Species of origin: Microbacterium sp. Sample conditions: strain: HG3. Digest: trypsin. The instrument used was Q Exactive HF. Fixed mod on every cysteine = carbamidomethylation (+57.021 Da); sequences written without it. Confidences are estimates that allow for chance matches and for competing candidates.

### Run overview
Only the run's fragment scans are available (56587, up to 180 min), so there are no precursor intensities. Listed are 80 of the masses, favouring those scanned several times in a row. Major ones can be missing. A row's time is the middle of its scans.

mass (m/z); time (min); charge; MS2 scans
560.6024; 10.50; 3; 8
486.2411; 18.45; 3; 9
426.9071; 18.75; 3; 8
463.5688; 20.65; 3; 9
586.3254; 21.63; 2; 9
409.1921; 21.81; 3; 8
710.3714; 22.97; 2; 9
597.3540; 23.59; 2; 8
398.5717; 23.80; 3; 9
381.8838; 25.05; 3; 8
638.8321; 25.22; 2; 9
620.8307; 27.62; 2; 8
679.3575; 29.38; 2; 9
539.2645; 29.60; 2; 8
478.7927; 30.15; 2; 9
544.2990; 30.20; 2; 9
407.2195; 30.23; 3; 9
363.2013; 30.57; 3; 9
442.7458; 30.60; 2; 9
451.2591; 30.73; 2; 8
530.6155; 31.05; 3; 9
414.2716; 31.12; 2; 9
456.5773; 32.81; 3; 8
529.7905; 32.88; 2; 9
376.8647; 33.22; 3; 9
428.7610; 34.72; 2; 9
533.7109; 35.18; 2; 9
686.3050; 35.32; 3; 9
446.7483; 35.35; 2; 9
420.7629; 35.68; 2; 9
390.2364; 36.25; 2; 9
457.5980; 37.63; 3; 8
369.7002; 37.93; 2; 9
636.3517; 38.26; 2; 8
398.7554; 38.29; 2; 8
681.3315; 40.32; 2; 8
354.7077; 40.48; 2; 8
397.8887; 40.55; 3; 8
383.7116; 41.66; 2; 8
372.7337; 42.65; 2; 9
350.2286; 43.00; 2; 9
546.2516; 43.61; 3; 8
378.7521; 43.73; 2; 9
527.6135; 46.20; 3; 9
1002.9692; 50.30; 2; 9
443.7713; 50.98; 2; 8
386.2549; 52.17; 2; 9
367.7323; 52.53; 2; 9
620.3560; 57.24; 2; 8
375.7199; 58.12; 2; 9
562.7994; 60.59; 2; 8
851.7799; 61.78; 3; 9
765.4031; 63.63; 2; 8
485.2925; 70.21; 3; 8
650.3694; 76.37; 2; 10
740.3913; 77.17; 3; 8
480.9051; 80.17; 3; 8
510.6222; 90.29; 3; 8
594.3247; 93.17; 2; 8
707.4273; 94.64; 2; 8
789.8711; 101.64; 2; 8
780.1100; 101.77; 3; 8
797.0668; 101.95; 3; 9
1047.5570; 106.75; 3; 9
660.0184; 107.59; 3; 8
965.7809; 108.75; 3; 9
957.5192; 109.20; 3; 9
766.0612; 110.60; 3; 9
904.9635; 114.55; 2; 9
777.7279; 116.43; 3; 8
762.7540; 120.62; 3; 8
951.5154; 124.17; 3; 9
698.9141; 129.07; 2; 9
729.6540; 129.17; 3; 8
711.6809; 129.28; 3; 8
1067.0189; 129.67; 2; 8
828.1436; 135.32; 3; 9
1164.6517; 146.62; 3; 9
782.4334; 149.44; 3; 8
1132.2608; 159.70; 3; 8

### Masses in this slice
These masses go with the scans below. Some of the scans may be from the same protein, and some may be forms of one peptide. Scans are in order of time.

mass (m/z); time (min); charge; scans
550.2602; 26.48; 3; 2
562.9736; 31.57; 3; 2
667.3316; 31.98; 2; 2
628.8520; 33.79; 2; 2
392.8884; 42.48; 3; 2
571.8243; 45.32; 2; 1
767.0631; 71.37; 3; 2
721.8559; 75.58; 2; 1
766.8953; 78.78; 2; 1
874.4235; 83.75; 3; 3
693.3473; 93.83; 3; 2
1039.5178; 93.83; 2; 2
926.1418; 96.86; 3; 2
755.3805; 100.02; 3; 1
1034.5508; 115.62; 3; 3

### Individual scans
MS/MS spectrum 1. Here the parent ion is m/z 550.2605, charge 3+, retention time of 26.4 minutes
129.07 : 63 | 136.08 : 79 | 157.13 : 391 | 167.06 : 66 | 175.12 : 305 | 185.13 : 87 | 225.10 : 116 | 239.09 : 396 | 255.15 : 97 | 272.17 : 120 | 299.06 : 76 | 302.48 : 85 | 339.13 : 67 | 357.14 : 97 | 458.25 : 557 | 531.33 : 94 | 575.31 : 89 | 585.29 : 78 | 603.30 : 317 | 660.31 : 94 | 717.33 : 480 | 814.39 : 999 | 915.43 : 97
Identified fragments: 129.07 [b2] | 157.13 [int(AL-CO)] | 175.12 [y1] | 185.13 [int(AL)] | 225.10 [int(HS)] | 255.15 [y2-NH3] | 272.17 [y2] | 357.14 [int(PGSD)] | 458.25 [y3] | 575.31 [a6] | 585.29 [b6-H2O] | 603.30 [b6] | 660.31 [y5] | 717.33 [y6] | 814.39 [y7] | 915.43 [y8]
Call: GALHSHMTPGSDWPR
Probability correct: 0.99

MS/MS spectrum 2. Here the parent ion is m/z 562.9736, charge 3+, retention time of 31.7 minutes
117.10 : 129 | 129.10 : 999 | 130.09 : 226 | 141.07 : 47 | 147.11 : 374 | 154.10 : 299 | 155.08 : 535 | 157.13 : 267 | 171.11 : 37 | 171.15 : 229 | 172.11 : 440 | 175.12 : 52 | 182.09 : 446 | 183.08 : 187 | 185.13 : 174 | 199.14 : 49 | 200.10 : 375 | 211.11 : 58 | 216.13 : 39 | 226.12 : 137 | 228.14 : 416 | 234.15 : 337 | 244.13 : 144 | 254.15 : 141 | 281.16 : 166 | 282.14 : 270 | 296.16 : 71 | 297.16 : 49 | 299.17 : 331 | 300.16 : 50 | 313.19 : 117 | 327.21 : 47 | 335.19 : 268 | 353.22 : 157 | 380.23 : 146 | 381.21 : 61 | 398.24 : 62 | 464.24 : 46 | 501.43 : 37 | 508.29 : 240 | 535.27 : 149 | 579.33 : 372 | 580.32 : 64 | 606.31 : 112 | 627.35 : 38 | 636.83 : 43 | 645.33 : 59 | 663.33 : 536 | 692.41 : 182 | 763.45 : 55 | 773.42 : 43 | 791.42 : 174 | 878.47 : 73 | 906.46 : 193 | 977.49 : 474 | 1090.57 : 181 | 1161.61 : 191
Identified fragments: 129.10 [y1-H2O] | 130.09 [y1-NH3] | 147.11 [y1] | 157.13 [int(AL-CO)] | 171.11 [int(AV)] | 171.15 [int(VV-CO)] | 172.11 [a2] | 182.09 [b2-H2O] | 183.08 [b2-NH3] | 185.13 [int(AL)] | 199.14 [int(VV)] | 200.10 [b2] | 216.13 [y2-H2O] | 228.14 [int(VQ)] | 234.15 [y2] | 244.13 [int(DK)] | 281.16 [b3-H2O] | 282.14 [b3-NH3] | 299.17 [b3] | 300.16 [int(LAD)] | 313.19 [int(QAL)] | 327.21 [int(VVQ)] | 335.19 [y3] | 380.23 [b4-H2O] | 381.21 [b4-NH3] | 398.24 [b4] | 464.24 [y4] | 508.29 [b5-H2O] | 535.27 [y5] | 579.33 [b6-H2O] | 580.32 [b6-NH3] | 606.31 [y6] | 636.83 [y13-NH3²⁺] | 663.33 [y7] | 692.41 [b7-H2O] | 763.45 [b8-H2O] | 773.42 [y8-H2O] | 791.42 [y8] | 878.47 [b9-H2O] | 906.46 [y9] | 977.49 [y10] | 1090.57 [y11] | 1161.61 [y12]
Call: QAVVQALADKGAAETSK
Probability correct: 0.99

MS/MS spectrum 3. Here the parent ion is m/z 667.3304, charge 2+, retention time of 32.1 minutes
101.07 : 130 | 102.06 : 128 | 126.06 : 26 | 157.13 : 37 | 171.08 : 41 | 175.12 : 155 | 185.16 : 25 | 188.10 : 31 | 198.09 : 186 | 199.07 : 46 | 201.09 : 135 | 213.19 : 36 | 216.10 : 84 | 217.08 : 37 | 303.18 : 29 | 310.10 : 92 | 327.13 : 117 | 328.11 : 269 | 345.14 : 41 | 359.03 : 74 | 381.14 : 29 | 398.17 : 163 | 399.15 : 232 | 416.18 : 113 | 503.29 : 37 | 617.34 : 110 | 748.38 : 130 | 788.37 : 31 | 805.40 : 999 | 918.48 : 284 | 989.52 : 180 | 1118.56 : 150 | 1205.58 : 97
Identified fragments: 101.07 [a1] | 102.06 [imm E] | 175.12 [y1] | 188.10 [a2] | 198.09 [b2-H2O] | 199.07 [b2-NH3] | 201.09 [int(EA)] | 216.10 [b2] | 217.08 [int(SE)] | 303.18 [y2] | 327.13 [b3-H2O] | 328.11 [b3-NH3] | 345.14 [b3] | 398.17 [b4-H2O] | 399.15 [b4-NH3] | 416.18 [b4] | 503.29 [y4] | 617.34 [y5] | 748.38 [y6] | 788.37 [y7-NH3] | 805.40 [y7] | 918.48 [y8] | 989.52 [y9] | 1118.56 [y10] | 1205.58 [y11]
Call: QSEAIGMNSIQR
Probability correct: 0.99

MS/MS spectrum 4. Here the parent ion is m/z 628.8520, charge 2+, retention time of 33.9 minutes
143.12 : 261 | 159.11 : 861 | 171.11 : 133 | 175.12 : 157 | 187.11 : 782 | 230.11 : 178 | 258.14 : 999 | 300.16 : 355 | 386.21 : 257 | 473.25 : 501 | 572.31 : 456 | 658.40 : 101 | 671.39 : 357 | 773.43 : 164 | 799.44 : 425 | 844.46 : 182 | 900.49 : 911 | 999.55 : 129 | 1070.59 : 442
Identified fragments: 143.12 [int(VA-CO)] | 159.11 [a2] | 171.11 [int(VA)] | 175.12 [y1] | 187.11 [b2] | 230.11 [int(TQ)] | 258.14 [b3] | 386.21 [y4] | 473.25 [y5] | 572.31 [y6] | 671.39 [y7] | 799.44 [y8] | 900.49 [y9] | 999.55 [y10] | 1070.59 [y11]
Call: SVAVTQVVSGPGR
Probability correct: 0.99

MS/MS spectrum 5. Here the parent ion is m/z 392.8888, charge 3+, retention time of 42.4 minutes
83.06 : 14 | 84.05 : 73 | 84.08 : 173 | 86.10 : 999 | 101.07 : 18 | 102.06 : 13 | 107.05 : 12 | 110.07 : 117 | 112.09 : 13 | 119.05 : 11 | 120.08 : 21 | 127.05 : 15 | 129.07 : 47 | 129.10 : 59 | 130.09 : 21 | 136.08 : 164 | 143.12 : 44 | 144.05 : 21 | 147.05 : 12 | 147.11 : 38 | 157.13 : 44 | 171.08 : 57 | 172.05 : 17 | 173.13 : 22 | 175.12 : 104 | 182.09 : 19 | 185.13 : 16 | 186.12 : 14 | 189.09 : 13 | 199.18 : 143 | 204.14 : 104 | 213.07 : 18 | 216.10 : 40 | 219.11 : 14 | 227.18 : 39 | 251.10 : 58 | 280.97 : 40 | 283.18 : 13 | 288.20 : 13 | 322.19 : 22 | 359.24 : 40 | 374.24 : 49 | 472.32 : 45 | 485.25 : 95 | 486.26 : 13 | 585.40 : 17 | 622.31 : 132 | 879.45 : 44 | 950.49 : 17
Identified fragments: 86.10 [imm L/I] | 101.07 [int(AG-CO)] | 110.07 [imm H] | 112.09 [imm R-NH3] | 120.08 [imm F] | 129.07 [int(AG)] | 136.08 [imm Y] | 157.13 [int(IA-CO)] | 175.12 [y1] | 185.13 [int(IA)] | 199.18 [a2] | 216.10 [int(AGS)] | 227.18 [b2] | 322.19 [y2] | 485.25 [y3] | 622.31 [y4] | 879.45 [y7] | 950.49 [y8]
Call: IIAGSIHYFR
Probability correct: 0.80
Competing matches: ILAGSIHYFR (prob. 0.15)

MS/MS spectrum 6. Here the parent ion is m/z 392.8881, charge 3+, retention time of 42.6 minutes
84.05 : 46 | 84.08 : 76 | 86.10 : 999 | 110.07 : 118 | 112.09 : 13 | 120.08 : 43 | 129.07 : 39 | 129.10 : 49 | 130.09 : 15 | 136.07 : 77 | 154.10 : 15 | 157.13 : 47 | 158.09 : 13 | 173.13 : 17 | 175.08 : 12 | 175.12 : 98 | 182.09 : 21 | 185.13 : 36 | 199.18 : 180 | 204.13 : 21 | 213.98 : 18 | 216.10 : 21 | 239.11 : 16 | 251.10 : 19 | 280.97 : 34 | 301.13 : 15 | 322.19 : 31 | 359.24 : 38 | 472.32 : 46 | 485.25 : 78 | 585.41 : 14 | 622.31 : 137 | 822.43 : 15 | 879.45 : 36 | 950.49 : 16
Identified fragments: 86.10 [imm L/I] | 110.07 [imm H] | 112.09 [imm R-NH3] | 120.08 [imm F] | 129.07 [int(AG)] | 136.07 [imm Y] | 157.13 [int(IA-CO)] | 158.09 [y1-NH3] | 175.12 [y1] | 185.13 [int(IA)] | 199.18 [a2] | 216.10 [int(AGS)] | 301.13 [int(HY)] | 322.19 [y2] | 485.25 [y3] | 622.31 [y4] | 822.43 [y6] | 879.45 [y7] | 950.49 [y8]
Call: IIAGSIHYFR
Probability correct: 0.80
Competing matches: ILAGSIHYFR (prob. 0.15)

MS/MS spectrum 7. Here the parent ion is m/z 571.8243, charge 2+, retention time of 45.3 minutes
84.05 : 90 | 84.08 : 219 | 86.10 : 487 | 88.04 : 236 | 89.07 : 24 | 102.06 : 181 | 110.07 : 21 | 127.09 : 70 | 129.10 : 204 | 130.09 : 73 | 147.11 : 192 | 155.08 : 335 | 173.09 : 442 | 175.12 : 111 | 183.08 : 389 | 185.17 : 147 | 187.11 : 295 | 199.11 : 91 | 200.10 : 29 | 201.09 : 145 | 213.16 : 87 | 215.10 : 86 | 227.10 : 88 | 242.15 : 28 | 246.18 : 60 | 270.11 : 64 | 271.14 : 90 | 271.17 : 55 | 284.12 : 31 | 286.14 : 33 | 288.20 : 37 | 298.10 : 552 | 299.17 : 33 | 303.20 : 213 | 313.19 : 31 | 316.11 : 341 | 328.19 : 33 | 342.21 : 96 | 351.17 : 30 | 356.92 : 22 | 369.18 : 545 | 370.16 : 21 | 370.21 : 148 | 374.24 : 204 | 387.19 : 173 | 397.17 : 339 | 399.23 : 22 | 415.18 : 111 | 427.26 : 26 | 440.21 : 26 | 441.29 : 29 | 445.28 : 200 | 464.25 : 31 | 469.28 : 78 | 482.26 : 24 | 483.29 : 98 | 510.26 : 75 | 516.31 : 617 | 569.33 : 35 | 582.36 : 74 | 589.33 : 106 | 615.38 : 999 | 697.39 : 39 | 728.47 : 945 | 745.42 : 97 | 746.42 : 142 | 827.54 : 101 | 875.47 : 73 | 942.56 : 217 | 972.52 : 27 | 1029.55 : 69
Identified fragments: 84.05 [imm E-H2O] | 84.08 [imm K-NH3] | 86.10 [imm L/I] | 88.04 [imm D] | 102.06 [a1] | 129.10 [y1-H2O] | 130.09 [y1-NH3] | 147.11 [y1] | 173.09 [a2] | 183.08 [b2-H2O] | 185.17 [int(VI-CO)] | 187.11 [int(DV-CO)] | 200.10 [int(AAG)] | 201.09 [b2] | 213.16 [int(VI)] | 215.10 [int(DV)] | 242.15 [int(VAA)] | 246.18 [y2] | 271.14 [int(AAAG)] | 286.14 [int(ADV)] | 298.10 [b3-H2O] | 299.17 [int(AAGV)] | 303.20 [y3] | 313.19 [int(VAAA)] | 316.11 [b3] | 328.19 [int(DVI)] | 374.24 [y4] | 387.19 [a4] | 397.17 [b4-H2O] | 399.23 [int(ADVI)] | 415.18 [b4] | 427.26 [int(DVIV)] | 445.28 [y5] | 510.26 [b5-H2O] | 516.31 [y6] | 615.38 [y7] | 728.47 [y8] | 827.54 [y9] | 942.56 [y10]
Call: EADVIVAAAGVK
Probability correct: 0.99

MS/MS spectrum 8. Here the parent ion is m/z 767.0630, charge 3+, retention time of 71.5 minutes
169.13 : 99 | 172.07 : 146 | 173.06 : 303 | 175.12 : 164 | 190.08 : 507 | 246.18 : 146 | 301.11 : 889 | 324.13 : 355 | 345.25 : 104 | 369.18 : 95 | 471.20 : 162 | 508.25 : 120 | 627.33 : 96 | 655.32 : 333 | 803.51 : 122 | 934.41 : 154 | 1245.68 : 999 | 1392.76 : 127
Identified fragments: 173.06 [b2] | 246.18 [y2] | 301.11 [b3] | 324.13 [int(GEH)] | 345.25 [y3] | 471.20 [int(GEHF)] | 803.51 [y7] | 1245.68 [y13] | 1392.76 [y14]
Call: DGQVALGEHFPGGSGSPVYVVVK
Probability correct: 0.90

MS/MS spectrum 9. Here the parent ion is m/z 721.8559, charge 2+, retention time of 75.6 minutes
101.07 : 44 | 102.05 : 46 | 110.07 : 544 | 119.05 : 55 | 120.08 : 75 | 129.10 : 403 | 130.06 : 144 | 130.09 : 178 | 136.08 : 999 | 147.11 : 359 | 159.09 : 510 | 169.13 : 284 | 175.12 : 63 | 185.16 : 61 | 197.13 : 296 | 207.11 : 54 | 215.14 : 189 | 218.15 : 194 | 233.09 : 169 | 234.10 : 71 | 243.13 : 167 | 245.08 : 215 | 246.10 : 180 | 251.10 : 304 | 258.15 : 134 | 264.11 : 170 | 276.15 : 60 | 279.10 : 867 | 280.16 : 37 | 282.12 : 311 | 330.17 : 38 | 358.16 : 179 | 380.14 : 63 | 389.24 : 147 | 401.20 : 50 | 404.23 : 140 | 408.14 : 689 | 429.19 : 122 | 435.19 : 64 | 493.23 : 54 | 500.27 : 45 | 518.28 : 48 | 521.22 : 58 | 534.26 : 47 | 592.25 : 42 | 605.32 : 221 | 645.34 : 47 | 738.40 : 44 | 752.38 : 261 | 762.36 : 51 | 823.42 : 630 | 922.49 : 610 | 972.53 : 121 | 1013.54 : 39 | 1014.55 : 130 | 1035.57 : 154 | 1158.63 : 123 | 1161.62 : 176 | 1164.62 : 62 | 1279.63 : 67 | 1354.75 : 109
Identified fragments: 102.05 [imm E] | 120.08 [imm F] | 129.10 [y1-H2O] | 130.09 [y1-NH3] | 136.08 [imm Y] | 147.11 [y1] | 215.14 [int(EI-CO)] | 243.13 [int(EI)] | 245.08 [int(DE)] | 251.10 [a2] | 258.15 [y2-H2O] | 276.15 [y2] | 279.10 [b2] | 330.17 [int(SEI)] | 358.16 [int(DEI)] | 380.14 [a3] | 389.24 [y3] | 408.14 [b3] | 435.19 [int(AFSE)] | 493.23 [a4] | 500.27 [y4-H2O] | 518.28 [y4] | 521.22 [b4] | 605.32 [y5] | 752.38 [y6] | 823.42 [y7] | 922.49 [y8] | 1035.57 [y9] | 1164.62 [y10] | 1279.63 [y11]
Call: YDEIVAFSEIEK
Probability correct: 0.99

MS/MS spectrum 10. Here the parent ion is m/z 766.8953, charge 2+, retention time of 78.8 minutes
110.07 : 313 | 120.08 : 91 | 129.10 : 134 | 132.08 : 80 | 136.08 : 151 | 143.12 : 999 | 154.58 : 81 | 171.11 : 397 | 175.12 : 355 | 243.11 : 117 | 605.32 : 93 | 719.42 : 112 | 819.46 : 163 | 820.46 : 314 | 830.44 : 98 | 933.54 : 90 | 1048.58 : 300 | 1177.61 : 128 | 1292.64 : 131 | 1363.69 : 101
Identified fragments: 143.12 [a2] | 171.11 [b2] | 175.12 [y1] | 605.32 [y5] | 819.46 [y7]
Call: GIADEDLTITDLTR
Probability correct: 0.90

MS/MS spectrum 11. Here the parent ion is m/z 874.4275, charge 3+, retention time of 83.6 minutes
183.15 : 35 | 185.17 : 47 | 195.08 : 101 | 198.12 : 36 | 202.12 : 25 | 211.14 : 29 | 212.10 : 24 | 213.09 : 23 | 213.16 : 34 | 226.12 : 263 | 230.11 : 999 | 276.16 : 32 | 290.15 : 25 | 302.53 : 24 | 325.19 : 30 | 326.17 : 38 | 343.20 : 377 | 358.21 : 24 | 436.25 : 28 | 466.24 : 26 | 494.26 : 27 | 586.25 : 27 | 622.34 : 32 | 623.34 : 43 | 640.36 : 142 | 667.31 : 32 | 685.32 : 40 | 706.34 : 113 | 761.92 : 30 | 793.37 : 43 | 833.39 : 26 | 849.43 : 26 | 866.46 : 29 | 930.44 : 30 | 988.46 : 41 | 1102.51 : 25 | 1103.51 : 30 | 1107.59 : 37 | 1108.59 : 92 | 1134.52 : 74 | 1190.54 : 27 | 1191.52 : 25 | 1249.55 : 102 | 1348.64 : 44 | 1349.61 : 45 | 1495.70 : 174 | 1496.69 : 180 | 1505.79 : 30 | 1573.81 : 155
Identified fragments: 185.17 [int(LV-CO)] | 202.12 [a2] | 212.10 [b2-H2O] | 213.09 [b2-NH3] | 213.16 [int(LV)] | 226.12 [int(GPA)] | 230.11 [b2] | 276.16 [y2] | 325.19 [b3-H2O] | 326.17 [b3-NH3] | 343.20 [b3] | 494.26 [y4] | 706.34 [y6] | 793.37 [y7] | 833.39 [y15²⁺] | 930.44 [y8] | 1134.52 [y10] | 1249.55 [y11] | 1348.64 [y12] | 1495.70 [y13] | 1496.69 [y13 isotope]
Call: TQLVSGDTGPAVFVDFGHSPDAFEK
Probability correct: 0.90

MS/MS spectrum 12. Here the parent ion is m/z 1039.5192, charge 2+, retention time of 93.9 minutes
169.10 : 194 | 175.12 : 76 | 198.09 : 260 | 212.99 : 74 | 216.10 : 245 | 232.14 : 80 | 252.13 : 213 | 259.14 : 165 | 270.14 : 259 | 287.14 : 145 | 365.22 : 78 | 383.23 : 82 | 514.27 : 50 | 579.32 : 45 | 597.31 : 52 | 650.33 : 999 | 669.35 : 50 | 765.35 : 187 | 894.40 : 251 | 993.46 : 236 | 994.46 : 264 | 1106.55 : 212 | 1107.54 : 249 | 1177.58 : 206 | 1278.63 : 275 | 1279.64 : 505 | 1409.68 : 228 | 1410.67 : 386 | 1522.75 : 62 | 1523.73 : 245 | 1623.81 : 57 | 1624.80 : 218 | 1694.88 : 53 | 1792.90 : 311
Identified fragments: 169.10 [int(AP)] | 175.12 [y1] | 198.09 [b3-H2O] | 216.10 [b3] | 232.14 [y2] | 252.13 [int(PAT-H2O)] | 259.14 [a4] | 270.14 [int(PAT)] | 287.14 [b4] | 383.23 [int(PATL)] | 650.33 [y6] | 765.35 [y7] | 894.40 [y8] | 993.46 [y9] | 1106.55 [y10] | 1107.54 [y10 isotope] | 1177.58 [y11] | 1278.63 [y12] | 1409.68 [y13] | 1410.67 [y13 isotope] | 1522.75 [y14] | 1623.81 [y15]
Call: ASGAPATLMTALVEDPTGYGR
Probability correct: 0.99

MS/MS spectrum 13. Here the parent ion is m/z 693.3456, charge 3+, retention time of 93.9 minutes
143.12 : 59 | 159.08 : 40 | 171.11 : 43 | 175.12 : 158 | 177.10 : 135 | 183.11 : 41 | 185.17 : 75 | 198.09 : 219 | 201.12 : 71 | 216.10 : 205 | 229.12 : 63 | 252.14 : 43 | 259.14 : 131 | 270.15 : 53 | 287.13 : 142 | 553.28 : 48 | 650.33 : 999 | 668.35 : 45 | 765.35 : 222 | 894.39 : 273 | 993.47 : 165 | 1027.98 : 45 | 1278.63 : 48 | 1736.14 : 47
Same neutral mass as scan 12, in a different charge state and at about the same time. Recurring here: scan 12's b3, b4, y1, y6, y7, y8, y9 and y12.
Identified fragments: 159.08 [b2] | 175.12 [y1] | 198.09 [b3-H2O] | 201.12 [int(VE-CO)] | 216.10 [b3] | 229.12 [int(VE)] | 252.14 [int(PAT-H2O)] | 259.14 [a4] | 270.15 [int(PAT)] | 287.13 [b4] | 553.28 [y5] | 650.33 [y6] | 765.35 [y7] | 894.39 [y8] | 993.47 [y9] | 1278.63 [y12]
Call: ASGAPATLMTALVEDPTGYGR
Probability correct: 0.99

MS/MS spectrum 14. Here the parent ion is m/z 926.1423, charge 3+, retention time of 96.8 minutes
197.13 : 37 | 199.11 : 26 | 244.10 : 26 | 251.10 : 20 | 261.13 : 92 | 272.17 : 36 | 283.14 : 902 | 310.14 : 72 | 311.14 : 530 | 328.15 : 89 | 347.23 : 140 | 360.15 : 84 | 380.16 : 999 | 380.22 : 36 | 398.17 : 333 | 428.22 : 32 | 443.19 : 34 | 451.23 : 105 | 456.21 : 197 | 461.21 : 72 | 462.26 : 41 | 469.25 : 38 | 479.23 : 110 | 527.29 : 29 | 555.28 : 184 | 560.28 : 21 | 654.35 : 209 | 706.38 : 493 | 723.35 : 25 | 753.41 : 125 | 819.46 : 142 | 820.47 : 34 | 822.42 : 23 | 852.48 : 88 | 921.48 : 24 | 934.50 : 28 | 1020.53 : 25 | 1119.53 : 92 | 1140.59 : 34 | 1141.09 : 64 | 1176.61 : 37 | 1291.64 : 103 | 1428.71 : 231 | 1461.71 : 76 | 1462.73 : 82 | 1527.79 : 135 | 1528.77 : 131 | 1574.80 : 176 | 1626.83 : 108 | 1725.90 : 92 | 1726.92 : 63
Identified fragments: 197.13 [int(VP)] | 199.11 [int(PT)] | 251.10 [int(YS)] | 283.14 [a2] | 310.14 [int(PTE-H2O)] | 311.14 [b2] | 328.15 [int(PTE)] | 347.23 [y3] | 360.15 [int(PFD)] | 380.16 [b3-H2O] | 398.17 [b3] | 451.23 [int(VVHD)] | 456.21 [int(PTEQ)] | 461.21 [int(PFDT)] | 462.26 [y4] | 479.23 [b4-H2O] | 555.28 [int(PTEQV)] | 654.35 [int(PTEQVV)] | 706.38 [y6] | 819.46 [y7] | 934.50 [y8] | 1140.59 [y20²⁺] | 1141.09 [y20²⁺ isotope] | 1176.61 [y10] | 1291.64 [y11] | 1428.71 [y12] | 1527.79 [y13] | 1626.83 [y14] | 1725.90 [y15]
Call: FYSVPTEQVVVVHDELDIPFDTVK
Probability correct: 0.99

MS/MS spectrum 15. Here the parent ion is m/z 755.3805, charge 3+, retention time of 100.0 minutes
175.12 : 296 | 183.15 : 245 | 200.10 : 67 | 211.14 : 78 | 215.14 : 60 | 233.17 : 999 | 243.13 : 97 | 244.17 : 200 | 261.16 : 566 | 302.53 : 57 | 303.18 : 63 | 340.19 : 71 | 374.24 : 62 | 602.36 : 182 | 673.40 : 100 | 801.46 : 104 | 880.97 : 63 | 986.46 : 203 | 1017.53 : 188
Identified fragments: no assignments
Call: none found

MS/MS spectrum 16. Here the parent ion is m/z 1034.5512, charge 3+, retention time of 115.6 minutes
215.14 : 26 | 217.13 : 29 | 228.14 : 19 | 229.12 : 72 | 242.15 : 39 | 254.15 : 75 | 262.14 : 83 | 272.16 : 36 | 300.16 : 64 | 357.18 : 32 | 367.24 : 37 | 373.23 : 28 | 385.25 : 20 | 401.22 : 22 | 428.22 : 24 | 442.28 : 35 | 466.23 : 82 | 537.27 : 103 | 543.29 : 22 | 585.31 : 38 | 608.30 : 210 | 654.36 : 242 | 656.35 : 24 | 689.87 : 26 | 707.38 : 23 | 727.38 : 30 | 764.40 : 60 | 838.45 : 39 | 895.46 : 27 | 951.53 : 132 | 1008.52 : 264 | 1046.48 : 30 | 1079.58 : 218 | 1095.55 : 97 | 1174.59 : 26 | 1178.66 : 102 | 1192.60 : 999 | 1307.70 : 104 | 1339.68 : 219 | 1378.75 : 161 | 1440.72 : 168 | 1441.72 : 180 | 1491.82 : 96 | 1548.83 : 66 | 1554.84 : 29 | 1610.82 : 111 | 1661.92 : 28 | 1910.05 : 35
Identified fragments: 215.14 [int(LT)] | 228.14 [int(QV)] | 229.12 [int(VE)] | 242.15 [int(LQ)] | 254.15 [int(GLT-H2O)] | 262.14 [y2] | 272.16 [int(GLT)] | 300.16 [int(VEA)] | 357.18 [int(QVE)] | 385.25 [int(LGLT)] | 401.22 [int(PFGV)] | 428.22 [int(QVEA)] | 442.28 [b4] | 466.23 [y4] | 537.27 [y5] | 543.29 [int(PFGVAA)] | 585.31 [int(PSPFGV)] | 608.30 [y6] | 654.36 [b6] | 689.87 [b13²⁺] | 707.38 [y7] | 764.40 [y8] | 838.45 [b8] | 951.53 [b9] | 1008.52 [y10] | 1079.58 [b10] | 1095.55 [y11] | 1174.59 [y12-H2O] | 1178.66 [b11] | 1192.60 [y12] | 1307.70 [b12] | 1339.68 [y13] | 1378.75 [b13] | 1440.72 [y14] | 1441.72 [y14 isotope] | 1491.82 [b14] | 1548.83 [b15] | 1610.82 [y16] | 1661.92 [b16] | 1910.05 [b18]
Call: ALTRPDPSLQVEALGLTFPSPFGVAAGFDK
Probability correct: 0.99

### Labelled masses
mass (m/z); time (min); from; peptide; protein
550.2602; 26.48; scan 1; GALHSHMTPGSDWPR; -
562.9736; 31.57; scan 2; QAVVQALADKGAAETSK; -
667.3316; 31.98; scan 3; QSEAIGMNSIQR; Bifunctional methylenetetrahydrofolate dehydrogenase/methenyltetrahydrofolate cyclohydrolase (A0ACD4B923)
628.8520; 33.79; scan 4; SVAVTQVVSGPGR; -
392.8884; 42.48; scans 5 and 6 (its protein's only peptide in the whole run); IIAGSIHYFR (I or L uncertain); Beta-galactosidase (A0ACD4B746) (rests on one peptide)
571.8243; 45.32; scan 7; EADVIVAAAGVK; Bifunctional methylenetetrahydrofolate dehydrogenase/methenyltetrahydrofolate cyclohydrolase (A0ACD4B923)
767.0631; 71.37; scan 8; DGQVALGEHFPGGSGSPVYVVVK; -
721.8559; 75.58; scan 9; YDEIVAFSEIEK; -
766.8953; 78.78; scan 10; GIADEDLTITDLTR; -
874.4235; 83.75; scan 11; TQLVSGDTGPAVFVDFGHSPDAFEK; -
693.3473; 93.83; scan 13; ASGAPATLMTALVEDPTGYGR; -
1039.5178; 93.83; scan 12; ASGAPATLMTALVEDPTGYGR; -
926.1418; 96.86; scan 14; FYSVPTEQVVVVHDELDIPFDTVK; -
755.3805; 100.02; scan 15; unassigned; -
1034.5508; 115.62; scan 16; ALTRPDPSLQVEALGLTFPSPFGVAAGFDK; -

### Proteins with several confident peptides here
- Scans 3 and 7: 2 peptides of Bifunctional methylenetetrahydrofolate dehydrogenase/methenyltetrahydrofolate cyclohydrolase (NMQ05_05630, A0ACD4B923, Microbacterium maritypicum). These scans cover residues 56-67 and 207-218 of its 292 residues.